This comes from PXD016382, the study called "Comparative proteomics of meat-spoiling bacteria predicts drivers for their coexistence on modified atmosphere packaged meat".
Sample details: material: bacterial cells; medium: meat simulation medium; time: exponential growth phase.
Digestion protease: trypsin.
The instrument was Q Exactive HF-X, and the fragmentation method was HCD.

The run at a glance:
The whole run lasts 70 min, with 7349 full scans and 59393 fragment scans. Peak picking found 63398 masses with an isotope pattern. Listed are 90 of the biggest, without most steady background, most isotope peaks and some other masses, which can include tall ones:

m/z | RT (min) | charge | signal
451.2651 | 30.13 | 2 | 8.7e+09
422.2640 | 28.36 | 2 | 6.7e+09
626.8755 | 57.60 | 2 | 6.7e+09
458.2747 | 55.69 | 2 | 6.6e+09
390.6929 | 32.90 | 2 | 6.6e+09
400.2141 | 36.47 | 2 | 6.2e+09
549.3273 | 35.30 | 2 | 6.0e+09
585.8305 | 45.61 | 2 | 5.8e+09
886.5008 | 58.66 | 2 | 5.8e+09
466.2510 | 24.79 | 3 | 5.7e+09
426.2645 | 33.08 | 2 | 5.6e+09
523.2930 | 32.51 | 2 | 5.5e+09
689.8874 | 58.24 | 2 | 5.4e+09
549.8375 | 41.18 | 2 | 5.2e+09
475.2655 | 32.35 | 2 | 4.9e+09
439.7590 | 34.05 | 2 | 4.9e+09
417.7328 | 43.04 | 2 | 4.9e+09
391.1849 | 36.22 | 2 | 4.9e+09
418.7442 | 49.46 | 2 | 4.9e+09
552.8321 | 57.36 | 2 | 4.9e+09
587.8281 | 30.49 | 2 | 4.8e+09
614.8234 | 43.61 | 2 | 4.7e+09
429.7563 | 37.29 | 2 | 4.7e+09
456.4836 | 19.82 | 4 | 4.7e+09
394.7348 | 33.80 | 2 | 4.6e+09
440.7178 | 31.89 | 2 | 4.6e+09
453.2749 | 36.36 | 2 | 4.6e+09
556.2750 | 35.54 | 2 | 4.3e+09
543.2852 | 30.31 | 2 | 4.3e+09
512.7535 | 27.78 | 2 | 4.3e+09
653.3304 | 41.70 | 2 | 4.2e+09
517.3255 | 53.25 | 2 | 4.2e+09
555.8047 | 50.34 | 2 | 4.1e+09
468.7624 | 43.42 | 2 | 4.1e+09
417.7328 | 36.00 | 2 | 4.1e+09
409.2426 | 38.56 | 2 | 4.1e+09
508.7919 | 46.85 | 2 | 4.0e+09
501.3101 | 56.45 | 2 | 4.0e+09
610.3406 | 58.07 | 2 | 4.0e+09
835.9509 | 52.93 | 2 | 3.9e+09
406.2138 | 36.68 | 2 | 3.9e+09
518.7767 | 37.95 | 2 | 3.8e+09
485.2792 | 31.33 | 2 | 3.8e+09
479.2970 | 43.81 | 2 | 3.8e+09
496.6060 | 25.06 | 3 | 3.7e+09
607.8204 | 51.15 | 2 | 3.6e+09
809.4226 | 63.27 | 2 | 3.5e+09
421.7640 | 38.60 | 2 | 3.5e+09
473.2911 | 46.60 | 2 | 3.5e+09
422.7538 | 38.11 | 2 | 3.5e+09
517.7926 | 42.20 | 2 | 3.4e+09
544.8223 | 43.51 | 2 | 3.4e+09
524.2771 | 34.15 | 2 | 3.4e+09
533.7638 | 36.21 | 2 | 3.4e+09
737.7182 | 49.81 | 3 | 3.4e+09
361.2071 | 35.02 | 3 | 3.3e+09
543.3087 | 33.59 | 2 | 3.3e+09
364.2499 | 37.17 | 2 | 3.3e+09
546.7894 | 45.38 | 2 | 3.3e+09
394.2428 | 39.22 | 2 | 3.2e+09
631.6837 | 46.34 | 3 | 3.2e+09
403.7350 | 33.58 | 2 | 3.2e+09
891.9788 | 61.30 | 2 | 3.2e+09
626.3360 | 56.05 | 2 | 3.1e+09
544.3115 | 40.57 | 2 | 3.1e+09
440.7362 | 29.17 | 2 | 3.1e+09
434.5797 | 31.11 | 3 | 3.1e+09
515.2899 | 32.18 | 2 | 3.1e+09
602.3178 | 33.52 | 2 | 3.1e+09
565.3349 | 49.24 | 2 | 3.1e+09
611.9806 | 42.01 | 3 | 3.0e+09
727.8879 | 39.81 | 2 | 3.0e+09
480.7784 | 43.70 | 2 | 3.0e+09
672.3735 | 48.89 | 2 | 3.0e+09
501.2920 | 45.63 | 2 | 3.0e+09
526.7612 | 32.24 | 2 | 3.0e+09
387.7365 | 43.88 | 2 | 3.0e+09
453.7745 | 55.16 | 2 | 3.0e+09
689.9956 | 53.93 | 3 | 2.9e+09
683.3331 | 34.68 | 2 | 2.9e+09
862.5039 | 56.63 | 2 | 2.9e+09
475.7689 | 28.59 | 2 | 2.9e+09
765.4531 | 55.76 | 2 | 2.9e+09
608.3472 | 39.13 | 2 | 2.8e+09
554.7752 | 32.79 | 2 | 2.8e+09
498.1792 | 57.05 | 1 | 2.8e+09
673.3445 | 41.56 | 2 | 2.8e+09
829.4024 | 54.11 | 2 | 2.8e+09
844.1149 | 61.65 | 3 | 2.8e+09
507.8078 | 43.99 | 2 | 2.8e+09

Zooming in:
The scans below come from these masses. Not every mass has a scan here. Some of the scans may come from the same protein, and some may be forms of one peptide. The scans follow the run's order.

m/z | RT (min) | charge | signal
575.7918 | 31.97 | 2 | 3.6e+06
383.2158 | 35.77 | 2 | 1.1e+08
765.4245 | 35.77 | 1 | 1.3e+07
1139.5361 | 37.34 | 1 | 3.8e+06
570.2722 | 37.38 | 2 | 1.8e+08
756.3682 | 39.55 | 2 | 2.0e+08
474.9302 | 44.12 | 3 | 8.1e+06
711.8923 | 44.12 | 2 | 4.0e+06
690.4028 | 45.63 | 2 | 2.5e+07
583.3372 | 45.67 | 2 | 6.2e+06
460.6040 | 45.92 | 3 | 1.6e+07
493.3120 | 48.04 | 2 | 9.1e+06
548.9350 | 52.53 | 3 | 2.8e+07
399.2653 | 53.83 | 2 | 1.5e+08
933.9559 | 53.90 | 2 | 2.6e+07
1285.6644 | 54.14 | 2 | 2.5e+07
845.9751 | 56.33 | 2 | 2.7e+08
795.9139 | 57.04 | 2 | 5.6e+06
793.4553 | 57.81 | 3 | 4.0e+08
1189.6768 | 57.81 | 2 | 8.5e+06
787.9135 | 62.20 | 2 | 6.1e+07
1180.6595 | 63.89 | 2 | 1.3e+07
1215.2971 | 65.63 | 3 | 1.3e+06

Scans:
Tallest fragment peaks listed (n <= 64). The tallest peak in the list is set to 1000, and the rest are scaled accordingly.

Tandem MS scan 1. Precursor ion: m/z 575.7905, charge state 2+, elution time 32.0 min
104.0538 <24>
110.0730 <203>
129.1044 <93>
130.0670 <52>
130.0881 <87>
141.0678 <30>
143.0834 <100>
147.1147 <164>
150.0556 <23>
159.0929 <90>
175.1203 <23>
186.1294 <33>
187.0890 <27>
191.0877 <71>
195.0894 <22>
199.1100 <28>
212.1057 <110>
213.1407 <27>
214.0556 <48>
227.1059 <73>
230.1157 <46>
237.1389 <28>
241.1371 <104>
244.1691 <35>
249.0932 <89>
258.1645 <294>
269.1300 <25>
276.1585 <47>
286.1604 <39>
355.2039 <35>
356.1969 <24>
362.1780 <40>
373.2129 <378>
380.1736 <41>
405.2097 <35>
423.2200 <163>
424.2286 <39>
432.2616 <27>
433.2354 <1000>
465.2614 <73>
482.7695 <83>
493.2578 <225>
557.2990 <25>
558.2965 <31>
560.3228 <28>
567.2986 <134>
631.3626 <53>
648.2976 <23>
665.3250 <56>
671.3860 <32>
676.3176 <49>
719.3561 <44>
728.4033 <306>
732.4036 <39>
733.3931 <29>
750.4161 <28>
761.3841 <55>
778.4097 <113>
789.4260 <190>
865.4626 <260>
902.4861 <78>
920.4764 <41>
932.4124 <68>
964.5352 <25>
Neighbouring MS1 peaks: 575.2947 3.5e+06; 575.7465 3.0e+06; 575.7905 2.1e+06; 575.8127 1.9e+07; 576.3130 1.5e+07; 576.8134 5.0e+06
Identified fragments:
175.1203	y1
432.2616	y4
560.3228	y5
631.3626	y6
732.4036	y7
789.4260	y8
920.4764	y9
230.1157	b3
141.0678	b2-H2O
212.1057	b3-H2O
104.0538	imm. M
Sequence: GTAMGTAQSIGR picked at isotope +1
Probability correct: 85%

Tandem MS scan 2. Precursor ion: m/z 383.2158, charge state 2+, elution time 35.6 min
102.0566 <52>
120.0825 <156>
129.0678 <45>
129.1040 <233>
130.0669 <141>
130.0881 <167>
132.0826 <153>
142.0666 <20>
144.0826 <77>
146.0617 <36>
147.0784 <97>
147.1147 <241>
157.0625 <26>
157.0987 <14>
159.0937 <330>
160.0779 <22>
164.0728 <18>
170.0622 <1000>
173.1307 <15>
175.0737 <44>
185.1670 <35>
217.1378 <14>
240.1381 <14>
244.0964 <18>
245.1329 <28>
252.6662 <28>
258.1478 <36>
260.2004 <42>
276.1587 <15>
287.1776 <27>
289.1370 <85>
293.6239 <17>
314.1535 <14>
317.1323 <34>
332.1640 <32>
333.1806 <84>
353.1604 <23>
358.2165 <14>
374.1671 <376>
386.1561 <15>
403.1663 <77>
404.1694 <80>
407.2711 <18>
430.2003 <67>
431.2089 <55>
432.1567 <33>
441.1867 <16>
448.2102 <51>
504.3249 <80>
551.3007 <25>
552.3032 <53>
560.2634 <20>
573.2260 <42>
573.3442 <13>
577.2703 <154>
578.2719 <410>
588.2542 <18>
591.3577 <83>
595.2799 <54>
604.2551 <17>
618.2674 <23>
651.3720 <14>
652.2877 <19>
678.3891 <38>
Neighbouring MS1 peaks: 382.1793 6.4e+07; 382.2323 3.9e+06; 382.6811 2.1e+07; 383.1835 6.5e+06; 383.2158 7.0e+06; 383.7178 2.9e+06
Identified fragments:
147.1147	y1
260.2004	y2
407.2711	y3
504.3249	y4
252.6662	y4^2+
591.3577	y5
678.3891	y6
175.0737	b2
129.1040	y1-H2O
130.0881	y1-NH3
573.3442	y5-H2O
287.1776	y5-H2O^2+
157.0625	b2-H2O
244.0964	b3-H2O
147.0784	a2
314.1535	int SPF-H2O
332.1640	int SPF
358.2165	int PFL
120.0825	imm. F
Sequence: SSSPFLK
Probability correct: 99%

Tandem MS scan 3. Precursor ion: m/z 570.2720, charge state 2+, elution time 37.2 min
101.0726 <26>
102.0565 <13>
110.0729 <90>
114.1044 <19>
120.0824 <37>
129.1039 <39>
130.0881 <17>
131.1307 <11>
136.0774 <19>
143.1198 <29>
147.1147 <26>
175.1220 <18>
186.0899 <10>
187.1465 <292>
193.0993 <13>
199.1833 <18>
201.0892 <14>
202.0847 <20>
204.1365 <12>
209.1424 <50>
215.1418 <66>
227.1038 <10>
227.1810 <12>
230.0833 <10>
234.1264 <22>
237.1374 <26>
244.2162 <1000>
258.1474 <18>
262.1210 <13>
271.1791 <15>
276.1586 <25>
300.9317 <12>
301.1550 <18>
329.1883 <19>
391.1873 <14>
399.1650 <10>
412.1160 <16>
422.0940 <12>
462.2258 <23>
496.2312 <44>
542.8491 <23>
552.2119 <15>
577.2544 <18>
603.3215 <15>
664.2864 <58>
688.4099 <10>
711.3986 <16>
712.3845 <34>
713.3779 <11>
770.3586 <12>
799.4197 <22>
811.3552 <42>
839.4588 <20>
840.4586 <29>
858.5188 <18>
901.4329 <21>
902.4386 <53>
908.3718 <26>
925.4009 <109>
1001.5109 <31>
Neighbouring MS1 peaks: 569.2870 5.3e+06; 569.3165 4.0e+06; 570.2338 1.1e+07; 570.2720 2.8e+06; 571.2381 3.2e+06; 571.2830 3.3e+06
Identified fragments:
147.1147	y1
276.1586	y2
391.1873	y3
462.2258	y4
577.2544	y5
664.2864	y6
811.3552	y7
925.4009	y8
215.1418	b2
329.1883	b3
129.1039	y1-H2O
130.0881	y1-NH3
258.1474	y2-H2O
908.3718	y8-NH3
187.1465	a2
102.0565	imm. E
120.0824	imm. F
Sequence: TLNFSDADEK
Probability correct: 99%

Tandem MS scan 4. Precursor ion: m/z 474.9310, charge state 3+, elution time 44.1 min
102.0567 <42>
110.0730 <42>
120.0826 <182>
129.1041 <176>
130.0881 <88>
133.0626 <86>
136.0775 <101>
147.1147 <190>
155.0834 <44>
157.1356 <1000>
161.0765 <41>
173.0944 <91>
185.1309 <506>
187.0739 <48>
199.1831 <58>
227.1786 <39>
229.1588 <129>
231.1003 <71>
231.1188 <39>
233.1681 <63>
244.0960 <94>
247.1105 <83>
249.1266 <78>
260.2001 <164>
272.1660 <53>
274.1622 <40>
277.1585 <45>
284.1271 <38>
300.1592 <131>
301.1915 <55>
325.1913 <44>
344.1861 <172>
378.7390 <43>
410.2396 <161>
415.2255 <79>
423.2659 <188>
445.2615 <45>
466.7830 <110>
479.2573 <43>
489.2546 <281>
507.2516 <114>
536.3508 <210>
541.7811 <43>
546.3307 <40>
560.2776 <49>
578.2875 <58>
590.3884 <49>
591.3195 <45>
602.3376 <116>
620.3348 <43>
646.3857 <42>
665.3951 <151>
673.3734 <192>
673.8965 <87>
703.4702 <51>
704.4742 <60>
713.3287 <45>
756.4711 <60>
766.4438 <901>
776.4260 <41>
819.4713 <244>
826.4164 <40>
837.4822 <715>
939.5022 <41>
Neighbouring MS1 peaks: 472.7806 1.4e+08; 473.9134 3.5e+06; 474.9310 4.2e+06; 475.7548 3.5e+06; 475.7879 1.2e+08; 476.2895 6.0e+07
Identified fragments:
713.3287	y6
826.4164	y7
939.5022	y8
185.1309	b2
300.1592	b3
157.1356	a2
272.1660	a3
102.0567	imm. E
110.0730	imm. H
Sequence: AIDAILIAHEKND
Probability correct: 90%
Probably mixed in: IATELYLK, charge 2, m/z 475.79; its peaks: y1 147.1147, y2 260.2001, b4 415.2255, y3 423.2659, y4 536.3508, y5 665.3951, y6 766.4438, y7 837.4822

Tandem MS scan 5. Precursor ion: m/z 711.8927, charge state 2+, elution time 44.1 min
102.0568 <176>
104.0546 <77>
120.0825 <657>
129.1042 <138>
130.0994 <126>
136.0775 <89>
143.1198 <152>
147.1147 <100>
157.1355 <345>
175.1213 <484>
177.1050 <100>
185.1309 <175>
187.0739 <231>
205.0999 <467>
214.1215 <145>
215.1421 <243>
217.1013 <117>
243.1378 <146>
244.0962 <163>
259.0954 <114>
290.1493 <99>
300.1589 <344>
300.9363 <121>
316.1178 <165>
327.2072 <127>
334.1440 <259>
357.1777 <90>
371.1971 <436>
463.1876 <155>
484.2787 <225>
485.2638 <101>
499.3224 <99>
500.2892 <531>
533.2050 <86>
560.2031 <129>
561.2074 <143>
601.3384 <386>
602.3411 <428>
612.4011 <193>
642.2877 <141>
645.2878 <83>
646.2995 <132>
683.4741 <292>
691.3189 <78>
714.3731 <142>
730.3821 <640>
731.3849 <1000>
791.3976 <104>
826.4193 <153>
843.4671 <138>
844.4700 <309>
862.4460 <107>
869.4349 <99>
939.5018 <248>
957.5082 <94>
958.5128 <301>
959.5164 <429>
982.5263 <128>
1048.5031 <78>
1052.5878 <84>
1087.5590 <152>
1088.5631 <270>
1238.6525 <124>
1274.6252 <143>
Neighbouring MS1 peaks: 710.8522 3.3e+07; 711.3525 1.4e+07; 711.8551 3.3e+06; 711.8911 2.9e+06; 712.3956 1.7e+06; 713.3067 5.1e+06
The same neutral mass as scan 4, at another charge and at about the same time. The peaks in common include scan 4's b2, b3, y7 and y8.
Identified fragments:
642.2877	y5
826.4193	y7
939.5018	y8
1052.5878	y9
1238.6525	y11
185.1309	b2
300.1589	b3
371.1971	b4
484.2787	b5
157.1355	a2
102.0568	imm. E
Sequence: AIDAILIAHEKND
Probability correct: 99%
Probably mixed in: FGEENIETPIDR, charge 2, m/z 710.35; its peaks: y1 175.1213, b2 205.0999, y2 290.1493, b3 334.1440, b4 463.1876, y4 500.2892, y5 601.3384, y6 730.3821, y7 843.4671, y8 957.5082

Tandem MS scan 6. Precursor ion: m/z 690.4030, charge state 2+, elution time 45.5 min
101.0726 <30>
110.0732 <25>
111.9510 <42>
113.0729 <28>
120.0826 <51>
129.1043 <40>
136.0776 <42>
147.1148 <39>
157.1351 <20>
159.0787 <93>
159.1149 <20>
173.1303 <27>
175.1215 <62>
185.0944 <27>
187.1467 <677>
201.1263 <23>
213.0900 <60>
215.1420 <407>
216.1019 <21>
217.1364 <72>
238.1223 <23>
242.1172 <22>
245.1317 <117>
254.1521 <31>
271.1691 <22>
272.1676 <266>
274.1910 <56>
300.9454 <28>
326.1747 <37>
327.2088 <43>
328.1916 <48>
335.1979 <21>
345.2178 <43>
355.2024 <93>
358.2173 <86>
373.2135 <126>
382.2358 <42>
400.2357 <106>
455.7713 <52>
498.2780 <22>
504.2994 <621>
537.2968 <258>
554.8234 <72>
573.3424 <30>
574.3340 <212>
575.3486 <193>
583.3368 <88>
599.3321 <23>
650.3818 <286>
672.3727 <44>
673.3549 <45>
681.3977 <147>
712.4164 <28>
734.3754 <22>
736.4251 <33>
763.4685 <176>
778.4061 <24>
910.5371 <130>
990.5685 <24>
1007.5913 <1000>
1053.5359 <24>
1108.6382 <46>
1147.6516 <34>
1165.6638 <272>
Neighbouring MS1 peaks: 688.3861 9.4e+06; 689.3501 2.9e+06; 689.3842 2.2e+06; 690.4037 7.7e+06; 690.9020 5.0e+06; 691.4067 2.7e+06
Identified fragments:
175.1215	y1
400.2357	y3
537.2968	y4
650.3818	y5
763.4685	y6
382.2358	y6^2+
910.5371	y7
455.7713	y7^2+
1007.5913	y8
504.2994	y8^2+
1108.6382	y9
554.8234	y9^2+
1165.6638	y10
583.3368	y10^2+
215.1420	b2
272.1676	b3
373.2135	b4
990.5685	y8-NH3
1147.6516	y10-H2O
574.3340	y10-H2O^2+
254.1521	b3-H2O
355.2024	b4-H2O
599.3321	b6-H2O
712.4164	b7-H2O
187.1467	a2
345.2178	a4
681.3977	precursor-H2O^2+
159.0787	int GT
217.1364	int PF-CO
245.1317	int PF
358.2173	int PFI
736.4251	int PFIIHQ
101.0726	imm. Q
110.0732	imm. H
120.0826	imm. F
Sequence: TLGTPFIIHQPR
Probability correct: 99%

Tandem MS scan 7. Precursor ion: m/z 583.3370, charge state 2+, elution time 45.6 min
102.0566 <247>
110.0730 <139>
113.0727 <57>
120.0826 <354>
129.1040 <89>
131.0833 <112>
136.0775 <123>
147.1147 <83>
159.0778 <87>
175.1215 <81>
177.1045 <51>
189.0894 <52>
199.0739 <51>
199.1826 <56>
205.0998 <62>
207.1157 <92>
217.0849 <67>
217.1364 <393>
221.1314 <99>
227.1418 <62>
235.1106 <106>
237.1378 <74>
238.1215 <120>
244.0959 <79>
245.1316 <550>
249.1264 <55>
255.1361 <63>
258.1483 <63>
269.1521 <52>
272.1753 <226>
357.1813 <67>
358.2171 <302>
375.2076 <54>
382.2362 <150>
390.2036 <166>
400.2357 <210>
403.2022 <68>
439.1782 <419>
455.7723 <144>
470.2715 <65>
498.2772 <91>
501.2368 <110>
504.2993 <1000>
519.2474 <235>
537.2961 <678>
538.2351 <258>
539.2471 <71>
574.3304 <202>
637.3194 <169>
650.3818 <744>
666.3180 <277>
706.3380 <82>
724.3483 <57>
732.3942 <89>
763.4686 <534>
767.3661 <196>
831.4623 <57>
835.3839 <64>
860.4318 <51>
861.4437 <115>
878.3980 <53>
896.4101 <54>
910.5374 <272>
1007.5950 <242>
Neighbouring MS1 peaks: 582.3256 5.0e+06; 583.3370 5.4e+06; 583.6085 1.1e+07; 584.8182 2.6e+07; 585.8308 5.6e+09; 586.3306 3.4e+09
Compared with scan 6, this peptide measures about 214.13 Da lighter. The peaks in common include that scan's y4, y5, y6, y6^2+, y7, y7^2+, y8 and y8^2+. Shifted by that mass: that scan's b4 to 159.0778 (b1 here).
Identified fragments:
175.1215	y1
272.1753	y2
400.2357	y3
537.2961	y4
269.1521	y4^2+
650.3818	y5
763.4686	y6
382.2362	y6^2+
910.5374	y7
455.7723	y7^2+
1007.5950	y8
504.2993	y8^2+
159.0778	b1
403.2022	b3
238.1215	b2-H2O
498.2772	b4-H2O
131.0833	a1
375.2076	a3
574.3304	precursor-H2O^2+
217.1364	int PF-CO
245.1316	int PF
358.2171	int PFI
110.0730	imm. H
120.0826	imm. F
Sequence: [+57.0215]-TPFIIHQPR
Probability correct: 90%

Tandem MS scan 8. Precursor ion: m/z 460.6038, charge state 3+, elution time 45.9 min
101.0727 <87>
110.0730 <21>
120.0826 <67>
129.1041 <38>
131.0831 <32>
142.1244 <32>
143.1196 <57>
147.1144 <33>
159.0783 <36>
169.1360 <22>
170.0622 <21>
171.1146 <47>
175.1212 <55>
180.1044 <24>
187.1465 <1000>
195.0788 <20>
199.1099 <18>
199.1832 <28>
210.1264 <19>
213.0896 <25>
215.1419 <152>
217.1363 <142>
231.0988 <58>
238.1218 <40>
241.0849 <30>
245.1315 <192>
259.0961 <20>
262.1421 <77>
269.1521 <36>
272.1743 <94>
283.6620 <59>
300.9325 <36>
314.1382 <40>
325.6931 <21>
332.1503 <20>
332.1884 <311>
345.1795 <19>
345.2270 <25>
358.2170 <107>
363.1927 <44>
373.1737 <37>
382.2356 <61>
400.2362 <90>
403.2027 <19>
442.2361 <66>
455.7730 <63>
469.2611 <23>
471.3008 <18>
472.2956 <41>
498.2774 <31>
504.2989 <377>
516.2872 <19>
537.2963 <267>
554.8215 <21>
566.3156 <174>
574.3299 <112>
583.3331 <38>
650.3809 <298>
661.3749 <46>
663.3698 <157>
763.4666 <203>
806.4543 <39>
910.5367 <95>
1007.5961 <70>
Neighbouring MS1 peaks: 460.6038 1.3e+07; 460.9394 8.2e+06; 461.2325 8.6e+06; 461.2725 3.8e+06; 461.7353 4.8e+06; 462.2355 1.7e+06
The same neutral mass as scan 6, in a different charge state and at about the same time. Recurring here: scan 6's y5, y6, y6^2+, y7, y7^2+, y8, y8^2+ and y10^2+.
Identified fragments:
175.1212	y1
272.1743	y2
400.2362	y3
537.2963	y4
269.1521	y4^2+
650.3809	y5
325.6931	y5^2+
763.4666	y6
382.2356	y6^2+
910.5367	y7
455.7730	y7^2+
1007.5961	y8
504.2989	y8^2+
583.3331	y10^2+
215.1419	b2
554.8215	b10^2+
574.3299	y10-H2O^2+
187.1465	a2
131.0831	int GT-CO
143.1196	int LG-CO
159.0783	int GT
171.1146	int LG
199.1099	int TP
217.1363	int PF-CO
245.1315	int PF
358.2170	int PFI
403.2027	int GTPF
471.3008	int PFII
101.0727	imm. Q
110.0730	imm. H
120.0826	imm. F
Sequence: TLGTPFIIHQPR
Probability correct: 99%

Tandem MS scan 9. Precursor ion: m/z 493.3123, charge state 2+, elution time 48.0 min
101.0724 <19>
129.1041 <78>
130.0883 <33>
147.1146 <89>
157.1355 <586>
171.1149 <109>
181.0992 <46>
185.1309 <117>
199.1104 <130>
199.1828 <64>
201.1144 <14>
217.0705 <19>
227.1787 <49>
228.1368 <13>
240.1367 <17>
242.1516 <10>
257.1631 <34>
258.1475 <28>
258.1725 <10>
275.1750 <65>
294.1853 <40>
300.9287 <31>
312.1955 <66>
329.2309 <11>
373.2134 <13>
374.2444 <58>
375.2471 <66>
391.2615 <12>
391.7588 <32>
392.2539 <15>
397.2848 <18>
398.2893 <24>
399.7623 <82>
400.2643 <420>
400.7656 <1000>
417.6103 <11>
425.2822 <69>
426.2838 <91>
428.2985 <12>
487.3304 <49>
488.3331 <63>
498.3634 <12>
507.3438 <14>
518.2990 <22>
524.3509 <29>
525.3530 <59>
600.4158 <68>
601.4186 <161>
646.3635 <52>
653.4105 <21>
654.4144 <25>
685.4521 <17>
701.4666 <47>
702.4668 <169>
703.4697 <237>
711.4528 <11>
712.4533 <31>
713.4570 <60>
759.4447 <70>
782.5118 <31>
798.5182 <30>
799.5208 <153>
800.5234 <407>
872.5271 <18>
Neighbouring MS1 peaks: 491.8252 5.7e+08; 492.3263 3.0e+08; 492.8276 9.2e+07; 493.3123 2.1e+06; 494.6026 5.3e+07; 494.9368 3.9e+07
Identified fragments:
147.1146	y1
275.1750	y2
374.2444	y3
487.3304	y4
600.4158	y5
701.4666	y6
228.1368	b3
711.4528	b8
130.0883	y1-NH3
257.1631	y2-H2O
258.1475	y2-NH3
129.1041	a2
101.0724	imm. Q
Sequence: GVAGTILVQK
Probability correct: 90%

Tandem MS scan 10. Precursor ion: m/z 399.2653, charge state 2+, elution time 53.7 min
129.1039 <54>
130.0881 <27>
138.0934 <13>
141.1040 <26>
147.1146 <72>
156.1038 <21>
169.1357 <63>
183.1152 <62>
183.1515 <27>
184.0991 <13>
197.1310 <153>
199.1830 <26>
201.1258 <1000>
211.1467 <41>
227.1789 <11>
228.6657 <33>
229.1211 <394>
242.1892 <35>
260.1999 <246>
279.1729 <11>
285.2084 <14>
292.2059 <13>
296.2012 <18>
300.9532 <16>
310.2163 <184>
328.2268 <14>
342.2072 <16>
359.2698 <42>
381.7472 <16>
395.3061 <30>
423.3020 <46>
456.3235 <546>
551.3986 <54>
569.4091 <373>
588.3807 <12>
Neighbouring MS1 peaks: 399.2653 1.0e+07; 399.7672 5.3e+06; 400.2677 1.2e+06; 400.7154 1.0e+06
Identified fragments:
147.1146	y1
260.1999	y2
359.2698	y3
456.3235	y4
228.6657	y4^2+
569.4091	y5
285.2084	y5^2+
229.1211	b2
342.2072	b3
129.1039	y1-H2O
130.0881	y1-NH3
242.1892	y2-H2O
201.1258	a2
169.1357	int PV-CO
183.1515	int LP-CO
197.1310	int PV
199.1830	int LL-CO
211.1467	int LP
227.1789	int LL
310.2163	int LPV
423.3020	int LLPV
Sequence: DLLPVLK
Probability correct: 80%

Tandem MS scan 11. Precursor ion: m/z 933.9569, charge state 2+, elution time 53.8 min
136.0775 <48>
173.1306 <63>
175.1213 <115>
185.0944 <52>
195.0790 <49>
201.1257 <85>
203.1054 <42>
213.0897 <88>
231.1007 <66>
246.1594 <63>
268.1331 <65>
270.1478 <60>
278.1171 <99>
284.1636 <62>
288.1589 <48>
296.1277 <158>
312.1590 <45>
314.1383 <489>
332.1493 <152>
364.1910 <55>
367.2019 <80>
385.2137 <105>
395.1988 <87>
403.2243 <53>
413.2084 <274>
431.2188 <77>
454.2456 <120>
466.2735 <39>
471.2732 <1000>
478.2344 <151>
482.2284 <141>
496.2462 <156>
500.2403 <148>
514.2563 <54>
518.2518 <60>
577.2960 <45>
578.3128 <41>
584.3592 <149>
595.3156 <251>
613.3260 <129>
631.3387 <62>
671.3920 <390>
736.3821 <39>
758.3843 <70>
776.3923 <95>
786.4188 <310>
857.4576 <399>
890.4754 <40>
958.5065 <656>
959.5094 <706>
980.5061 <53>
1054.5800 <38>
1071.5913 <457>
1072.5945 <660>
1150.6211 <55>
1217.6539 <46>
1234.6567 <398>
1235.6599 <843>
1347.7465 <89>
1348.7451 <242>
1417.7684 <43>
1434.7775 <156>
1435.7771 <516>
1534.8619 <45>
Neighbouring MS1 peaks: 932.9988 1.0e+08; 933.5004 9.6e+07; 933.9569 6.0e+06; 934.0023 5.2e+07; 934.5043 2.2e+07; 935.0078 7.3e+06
Identified fragments: none made
Sequence: not identified

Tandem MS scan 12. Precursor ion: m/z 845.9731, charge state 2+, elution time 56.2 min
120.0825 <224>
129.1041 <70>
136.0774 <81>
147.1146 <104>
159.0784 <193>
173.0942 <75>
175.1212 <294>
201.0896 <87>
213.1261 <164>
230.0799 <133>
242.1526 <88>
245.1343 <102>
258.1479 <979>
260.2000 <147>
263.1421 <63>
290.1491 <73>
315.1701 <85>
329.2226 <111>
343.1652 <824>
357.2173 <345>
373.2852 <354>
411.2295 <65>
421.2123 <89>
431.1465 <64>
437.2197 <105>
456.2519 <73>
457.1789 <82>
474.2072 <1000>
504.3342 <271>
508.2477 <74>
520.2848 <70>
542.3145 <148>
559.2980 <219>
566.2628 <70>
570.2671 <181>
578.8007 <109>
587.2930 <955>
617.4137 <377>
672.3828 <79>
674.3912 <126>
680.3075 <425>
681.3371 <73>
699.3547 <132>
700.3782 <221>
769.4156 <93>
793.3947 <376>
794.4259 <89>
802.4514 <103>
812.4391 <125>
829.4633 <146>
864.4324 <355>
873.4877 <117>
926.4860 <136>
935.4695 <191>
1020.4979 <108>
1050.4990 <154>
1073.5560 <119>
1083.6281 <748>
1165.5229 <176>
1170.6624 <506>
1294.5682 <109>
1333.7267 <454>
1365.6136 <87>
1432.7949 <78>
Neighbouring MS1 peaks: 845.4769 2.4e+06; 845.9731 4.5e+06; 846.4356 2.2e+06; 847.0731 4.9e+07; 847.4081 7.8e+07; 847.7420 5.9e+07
Identified fragments:
175.1212	y1
290.1491	y2
674.3912	y6
802.4514	y7
873.4877	y8
1083.6281	y10
542.3145	y10^2+
1170.6624	y11
1333.7267	y12
1432.7949	y13
159.0784	b2
258.1479	b3
357.2173	b4
520.2848	b5
329.2226	a4
136.0774	imm. Y
Sequence: SAVVYSPLAQGLLTDR picked at isotope +1
Probability correct: 99%

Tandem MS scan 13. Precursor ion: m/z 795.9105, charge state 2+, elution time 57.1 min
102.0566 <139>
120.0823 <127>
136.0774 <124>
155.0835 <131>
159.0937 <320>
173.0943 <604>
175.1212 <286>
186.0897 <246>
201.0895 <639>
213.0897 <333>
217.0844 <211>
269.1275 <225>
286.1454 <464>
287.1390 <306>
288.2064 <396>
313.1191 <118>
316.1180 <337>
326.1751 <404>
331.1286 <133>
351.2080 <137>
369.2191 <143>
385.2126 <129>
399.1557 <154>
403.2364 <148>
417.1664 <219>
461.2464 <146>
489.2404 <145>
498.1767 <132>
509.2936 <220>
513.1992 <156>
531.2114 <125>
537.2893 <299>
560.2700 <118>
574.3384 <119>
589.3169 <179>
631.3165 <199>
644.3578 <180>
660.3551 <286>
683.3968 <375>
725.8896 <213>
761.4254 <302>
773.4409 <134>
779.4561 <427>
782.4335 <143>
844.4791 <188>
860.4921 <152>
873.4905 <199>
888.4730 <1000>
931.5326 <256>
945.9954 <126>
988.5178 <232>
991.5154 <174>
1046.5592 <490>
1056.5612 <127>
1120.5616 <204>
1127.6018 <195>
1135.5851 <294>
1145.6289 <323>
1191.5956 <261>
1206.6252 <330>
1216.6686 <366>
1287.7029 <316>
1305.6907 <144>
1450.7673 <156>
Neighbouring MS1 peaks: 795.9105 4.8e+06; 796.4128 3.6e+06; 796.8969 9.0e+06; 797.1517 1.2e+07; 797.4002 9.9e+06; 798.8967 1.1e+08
Identified fragments:
175.1212	y1
288.2064	y2
403.2364	y3
589.3169	y4
660.3551	y5
773.4409	y6
844.4791	y7
991.5154	y8
1120.5616	y9
1191.5956	y10
186.0897	b2
287.1390	b3
1056.5612	y9-CH4SO
1127.6018	y10-CH4SO
269.1275	b3-H2O
102.0566	imm. E
159.0937	imm. W
Sequence: GQTLAEM[+15.9949]ALAWDLR
Probability correct: 99%
Probably mixed in: DGIVAFDGEIASLQR, charge 2, m/z 795.92; its peaks: b3 286.1454, b4 385.2126, y5 574.3384, y8 873.4905, y9 988.5178, y10 1135.5851, y11 1206.6252, y12 1305.6907

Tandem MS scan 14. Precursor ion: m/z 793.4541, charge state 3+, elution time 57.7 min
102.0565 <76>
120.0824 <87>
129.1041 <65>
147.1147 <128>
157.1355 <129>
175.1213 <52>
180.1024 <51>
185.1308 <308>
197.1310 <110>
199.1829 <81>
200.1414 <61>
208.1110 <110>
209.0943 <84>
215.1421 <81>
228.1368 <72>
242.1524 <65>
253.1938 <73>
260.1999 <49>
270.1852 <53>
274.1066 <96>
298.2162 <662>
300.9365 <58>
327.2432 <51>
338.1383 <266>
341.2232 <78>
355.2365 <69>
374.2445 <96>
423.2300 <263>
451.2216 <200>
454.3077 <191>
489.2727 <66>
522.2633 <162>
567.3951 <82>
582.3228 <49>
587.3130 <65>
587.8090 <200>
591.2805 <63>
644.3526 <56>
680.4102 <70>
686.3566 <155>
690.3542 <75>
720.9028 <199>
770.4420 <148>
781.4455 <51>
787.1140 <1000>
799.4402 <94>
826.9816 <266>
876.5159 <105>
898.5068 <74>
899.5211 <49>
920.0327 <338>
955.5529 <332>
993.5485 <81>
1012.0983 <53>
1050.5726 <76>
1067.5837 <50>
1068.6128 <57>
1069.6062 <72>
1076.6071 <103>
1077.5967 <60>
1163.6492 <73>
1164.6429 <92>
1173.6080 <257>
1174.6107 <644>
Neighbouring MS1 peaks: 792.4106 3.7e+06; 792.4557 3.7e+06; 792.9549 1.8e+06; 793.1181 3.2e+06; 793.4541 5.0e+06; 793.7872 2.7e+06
Identified fragments:
147.1147	y1
260.1999	y2
374.2445	y3
489.2727	y4
1069.6062	y9
720.9028	y13^2+
770.4420	y14^2+
826.9816	y15^2+
876.5159	y16^2+
920.0327	y17^2+
955.5529	y18^2+
1012.0983	y19^2+
1076.6071	y20^2+
129.1041	y1-H2O
208.1110	b2-H2O
209.0943	b2-NH3
338.1383	b3-NH3
451.2216	b4-NH3
522.2633	b5-NH3
993.5485	b19-H2O^2+
1050.5726	b20-H2O^2+
787.1140	precursor-H2O^3+
157.1355	int IA-CO
185.1308	int IA
200.1414	int NI-CO
228.1368	int NI
242.1524	int QL
270.1852	int LVG
341.2232	int LVGA
355.2365	int QLI
102.0565	imm. E
Sequence: QPEIASVLVGASRPEQLIDNIK picked at isotope +1
Probability correct: 95%

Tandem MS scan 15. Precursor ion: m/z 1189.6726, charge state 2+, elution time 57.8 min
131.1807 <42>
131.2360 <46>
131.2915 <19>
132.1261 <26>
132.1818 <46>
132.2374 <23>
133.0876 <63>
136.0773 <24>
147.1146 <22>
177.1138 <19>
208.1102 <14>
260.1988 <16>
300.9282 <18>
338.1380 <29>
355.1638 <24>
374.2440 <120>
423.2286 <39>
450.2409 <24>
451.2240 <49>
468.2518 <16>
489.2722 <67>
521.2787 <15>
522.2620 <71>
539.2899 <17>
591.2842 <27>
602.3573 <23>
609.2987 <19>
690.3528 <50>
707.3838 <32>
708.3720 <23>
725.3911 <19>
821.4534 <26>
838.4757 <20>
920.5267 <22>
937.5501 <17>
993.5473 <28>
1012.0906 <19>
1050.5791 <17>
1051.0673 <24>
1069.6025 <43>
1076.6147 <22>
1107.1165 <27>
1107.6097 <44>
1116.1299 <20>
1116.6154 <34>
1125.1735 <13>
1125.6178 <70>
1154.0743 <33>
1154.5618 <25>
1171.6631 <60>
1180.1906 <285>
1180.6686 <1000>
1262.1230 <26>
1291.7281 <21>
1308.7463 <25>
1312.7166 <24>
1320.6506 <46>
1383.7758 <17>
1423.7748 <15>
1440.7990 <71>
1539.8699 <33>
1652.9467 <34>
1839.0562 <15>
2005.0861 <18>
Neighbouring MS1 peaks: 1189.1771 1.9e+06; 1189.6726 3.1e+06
Identified fragments:
147.1146	y1
260.1988	y2
374.2440	y3
489.2722	y4
602.3573	y5
1069.6025	y9
1383.7758	y12
1440.7990	y13
1539.8699	y14
1652.9467	y15
1839.0562	y17
1012.0906	y19^2+
1076.6147	y20^2+
355.1638	b3
468.2518	b4
539.2899	b5
725.3911	b7
838.4757	b8
937.5501	b9
1308.7463	b13
1423.7748	y13-NH3
1116.1299	y21-H2O^2+
208.1102	b2-H2O
338.1380	b3-NH3
450.2409	b4-H2O
451.2240	b4-NH3
521.2787	b5-H2O
522.2620	b5-NH3
609.2987	b6-NH3
707.3838	b7-H2O
821.4534	b8-NH3
920.5267	b9-NH3
993.5473	b19-H2O^2+
1050.5791	b20-H2O^2+
1051.0673	b20-NH3^2+
1107.1165	b21-H2O^2+
1107.6097	b21-NH3^2+
1180.6686	precursor-NH3^2+
Sequence: QPEIASVLVGASRPEQLIDNIK picked at isotope +1
Probability correct: 99%

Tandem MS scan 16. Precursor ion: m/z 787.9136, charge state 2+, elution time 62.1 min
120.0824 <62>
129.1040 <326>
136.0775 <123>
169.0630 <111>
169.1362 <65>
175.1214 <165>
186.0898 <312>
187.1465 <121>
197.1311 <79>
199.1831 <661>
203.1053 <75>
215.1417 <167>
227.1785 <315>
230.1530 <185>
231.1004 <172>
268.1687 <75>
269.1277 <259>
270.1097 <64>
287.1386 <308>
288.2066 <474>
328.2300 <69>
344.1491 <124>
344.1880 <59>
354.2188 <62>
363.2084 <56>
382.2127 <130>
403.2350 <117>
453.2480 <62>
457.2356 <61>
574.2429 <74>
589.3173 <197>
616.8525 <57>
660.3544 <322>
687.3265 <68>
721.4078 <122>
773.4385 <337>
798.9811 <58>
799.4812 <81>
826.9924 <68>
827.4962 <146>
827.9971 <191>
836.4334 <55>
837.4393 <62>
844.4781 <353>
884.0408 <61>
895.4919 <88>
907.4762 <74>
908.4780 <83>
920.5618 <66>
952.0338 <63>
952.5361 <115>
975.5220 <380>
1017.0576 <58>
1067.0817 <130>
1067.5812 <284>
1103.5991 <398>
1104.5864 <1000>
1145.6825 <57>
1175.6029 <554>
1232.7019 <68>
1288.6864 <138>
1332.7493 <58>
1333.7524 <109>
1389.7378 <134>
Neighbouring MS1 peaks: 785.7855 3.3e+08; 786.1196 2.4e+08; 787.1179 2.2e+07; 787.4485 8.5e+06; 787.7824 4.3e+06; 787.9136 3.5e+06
Against scan 13, the neutral mass is about 15.99 Da lighter. The peaks in common include that scan's b3, y1, y2, y3, y4, y5, y6 and y7. Moved by the same mass: that scan's y8 to 975.5220, y10 to 1175.6029.
Identified fragments:
175.1214	y1
288.2066	y2
403.2350	y3
589.3173	y4
660.3544	y5
773.4385	y6
844.4781	y7
975.5220	y8
1175.6029	y10
1288.6864	y11
1389.7378	y12
186.0898	b2
287.1386	b3
169.0630	b2-NH3
269.1277	b3-H2O
270.1097	b3-NH3
382.2127	b4-H2O
453.2480	b5-H2O
187.1465	int TL-CO
197.1311	int TL-H2O
215.1417	int TL
Sequence: GQTLAEMALAWDLR
Probability correct: 99%

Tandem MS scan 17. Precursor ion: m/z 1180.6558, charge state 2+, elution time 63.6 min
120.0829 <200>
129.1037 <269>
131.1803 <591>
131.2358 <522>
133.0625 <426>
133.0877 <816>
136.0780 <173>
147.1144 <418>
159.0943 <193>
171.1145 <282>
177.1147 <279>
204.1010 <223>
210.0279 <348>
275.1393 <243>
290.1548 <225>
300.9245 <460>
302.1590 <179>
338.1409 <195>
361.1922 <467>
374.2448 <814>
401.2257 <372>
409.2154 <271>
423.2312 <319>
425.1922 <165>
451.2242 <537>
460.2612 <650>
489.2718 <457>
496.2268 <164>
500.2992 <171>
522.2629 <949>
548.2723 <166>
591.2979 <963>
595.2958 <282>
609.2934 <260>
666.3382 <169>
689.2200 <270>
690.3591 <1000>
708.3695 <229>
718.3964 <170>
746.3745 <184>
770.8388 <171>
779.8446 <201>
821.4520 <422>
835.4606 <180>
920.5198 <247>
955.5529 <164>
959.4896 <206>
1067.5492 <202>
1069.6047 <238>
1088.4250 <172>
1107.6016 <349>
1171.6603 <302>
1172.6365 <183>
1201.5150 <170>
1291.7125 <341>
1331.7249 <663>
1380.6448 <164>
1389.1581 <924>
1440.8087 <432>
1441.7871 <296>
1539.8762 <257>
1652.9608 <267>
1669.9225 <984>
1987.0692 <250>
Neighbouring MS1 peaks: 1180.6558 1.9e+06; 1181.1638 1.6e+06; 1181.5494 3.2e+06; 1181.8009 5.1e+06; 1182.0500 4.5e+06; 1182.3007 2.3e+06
Identified fragments:
147.1144	y1
374.2448	y3
489.2718	y4
1069.6047	y9
1440.8087	y13
1539.8762	y14
1652.9608	y15
955.5529	y18^2+
338.1409	b3
451.2242	b4
522.2629	b5
609.2934	b6
708.3695	b7
821.4520	b8
920.5198	b9
1291.7125	b13
1987.0692	b19
1107.6016	b21^2+
129.1037	y1-H2O
690.3591	b7-H2O
423.2312	a4
1171.6603	precursor-H2O^2+
Sequence: [-17.0265]-QPEIASVLVGASRPEQLIDNIK
Probability correct: 99%

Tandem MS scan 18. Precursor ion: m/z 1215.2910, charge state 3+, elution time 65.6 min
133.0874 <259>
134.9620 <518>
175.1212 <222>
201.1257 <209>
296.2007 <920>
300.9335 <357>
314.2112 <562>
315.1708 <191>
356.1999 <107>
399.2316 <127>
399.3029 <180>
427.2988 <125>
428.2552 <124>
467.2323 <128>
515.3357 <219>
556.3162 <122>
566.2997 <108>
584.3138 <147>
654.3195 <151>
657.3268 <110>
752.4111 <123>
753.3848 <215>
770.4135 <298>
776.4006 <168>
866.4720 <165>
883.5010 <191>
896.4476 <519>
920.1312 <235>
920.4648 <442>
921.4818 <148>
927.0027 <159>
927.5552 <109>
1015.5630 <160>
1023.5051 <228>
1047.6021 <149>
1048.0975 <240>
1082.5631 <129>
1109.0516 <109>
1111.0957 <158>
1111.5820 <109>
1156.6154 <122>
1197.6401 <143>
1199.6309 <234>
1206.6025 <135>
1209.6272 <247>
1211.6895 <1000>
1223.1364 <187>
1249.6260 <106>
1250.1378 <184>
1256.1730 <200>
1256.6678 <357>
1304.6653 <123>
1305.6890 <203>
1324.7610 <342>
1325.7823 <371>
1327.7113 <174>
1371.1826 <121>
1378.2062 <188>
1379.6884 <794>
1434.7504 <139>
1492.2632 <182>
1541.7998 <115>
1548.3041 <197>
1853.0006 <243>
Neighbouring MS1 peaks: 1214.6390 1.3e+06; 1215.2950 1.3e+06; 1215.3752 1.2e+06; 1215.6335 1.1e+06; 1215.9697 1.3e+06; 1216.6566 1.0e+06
Identified fragments:
175.1212	y1
515.3357	y4
1853.0006	y17
927.0027	y17^2+
1111.0957	y20^2+
1223.1364	y22^2+
1304.6653	y23^2+
1378.2062	y24^2+
1434.7504	y25^2+
1492.2632	y26^2+
1541.7998	y27^2+
399.2316	b4
776.4006	b7
1199.6309	b10
896.4476	b15^2+
1211.6895	y11-NH3
1209.6272	precursor-NH3^3+
Sequence: LGLDYVDIFYSHRPDPETPAEETALALDQLVR
Probability correct: 90%

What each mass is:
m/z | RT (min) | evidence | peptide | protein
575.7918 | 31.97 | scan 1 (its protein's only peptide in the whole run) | GTAMGTAQSIGR picked at isotope +1 | Niacin transporter NiaP (A0ABM9V8K2) (rests on one peptide)
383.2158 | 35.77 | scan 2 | SSSPFLK | Aldo/keto reductase (A0AB35FXR3)
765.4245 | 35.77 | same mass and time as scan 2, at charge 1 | SSSPFLK | Aldo/keto reductase (A0AB35FXR3)
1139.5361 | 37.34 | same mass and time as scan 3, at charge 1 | TLNFSDADEK | Aldo/keto reductase (A0AB35FXR3)
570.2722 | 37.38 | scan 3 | TLNFSDADEK | Aldo/keto reductase (A0AB35FXR3)
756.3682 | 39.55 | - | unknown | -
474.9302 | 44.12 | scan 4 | AIDAILIAHEKND | Aldo/keto reductase (A0AB35FXR3)
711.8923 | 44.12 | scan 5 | AIDAILIAHEKND | Aldo/keto reductase (A0AB35FXR3)
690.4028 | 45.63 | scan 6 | TLGTPFIIHQPR | Aldo/keto reductase (A0AB35FXR3)
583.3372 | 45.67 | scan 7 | [+57.0215]-TPFIIHQPR | Aldo/keto reductase (A0AB35FXR3)
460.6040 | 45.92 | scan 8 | TLGTPFIIHQPR | Aldo/keto reductase (A0AB35FXR3)
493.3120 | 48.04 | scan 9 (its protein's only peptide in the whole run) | GVAGTILVQK | dhaQ (rests on one peptide)
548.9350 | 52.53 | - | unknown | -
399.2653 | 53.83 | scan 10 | DLLPVLK (uncertain) | Aldo/keto reductase (A0AB35FXR3), if the peptide is right
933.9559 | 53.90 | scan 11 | unknown | -
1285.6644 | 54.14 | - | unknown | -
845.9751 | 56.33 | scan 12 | SAVVYSPLAQGLLTDR picked at isotope +1 | Aldo/keto reductase (A0AB35FXR3)
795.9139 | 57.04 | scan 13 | GQTLAEM[+15.9949]ALAWDLR | Aldo/keto reductase (A0AB35FXR3)
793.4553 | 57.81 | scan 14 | QPEIASVLVGASRPEQLIDNIK picked at isotope +1 | Aldo/keto reductase (A0AB35FXR3)
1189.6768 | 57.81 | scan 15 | QPEIASVLVGASRPEQLIDNIK picked at isotope +1 | Aldo/keto reductase (A0AB35FXR3)
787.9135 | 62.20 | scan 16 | GQTLAEMALAWDLR | Aldo/keto reductase (A0AB35FXR3)
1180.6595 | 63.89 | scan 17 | [-17.0265]-QPEIASVLVGASRPEQLIDNIK | Aldo/keto reductase (A0AB35FXR3)
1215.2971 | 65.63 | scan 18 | LGLDYVDIFYSHRPDPETPAEETALALDQLVR | Aldo/keto reductase (A0AB35FXR3)

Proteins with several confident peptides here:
- Scans 2, 3, 4, 5, 6, 7, 8, 12, 13, 14, 15, 16, 17 and 18: 9 peptides of Aldo/keto reductase (KII88_02870, A0AB35FXR3). These scans cover residues 126-157, 183-194, 216-231, 245-251, 273-308 and 312-334 of its 334 residues. Scan 10 may belong here too.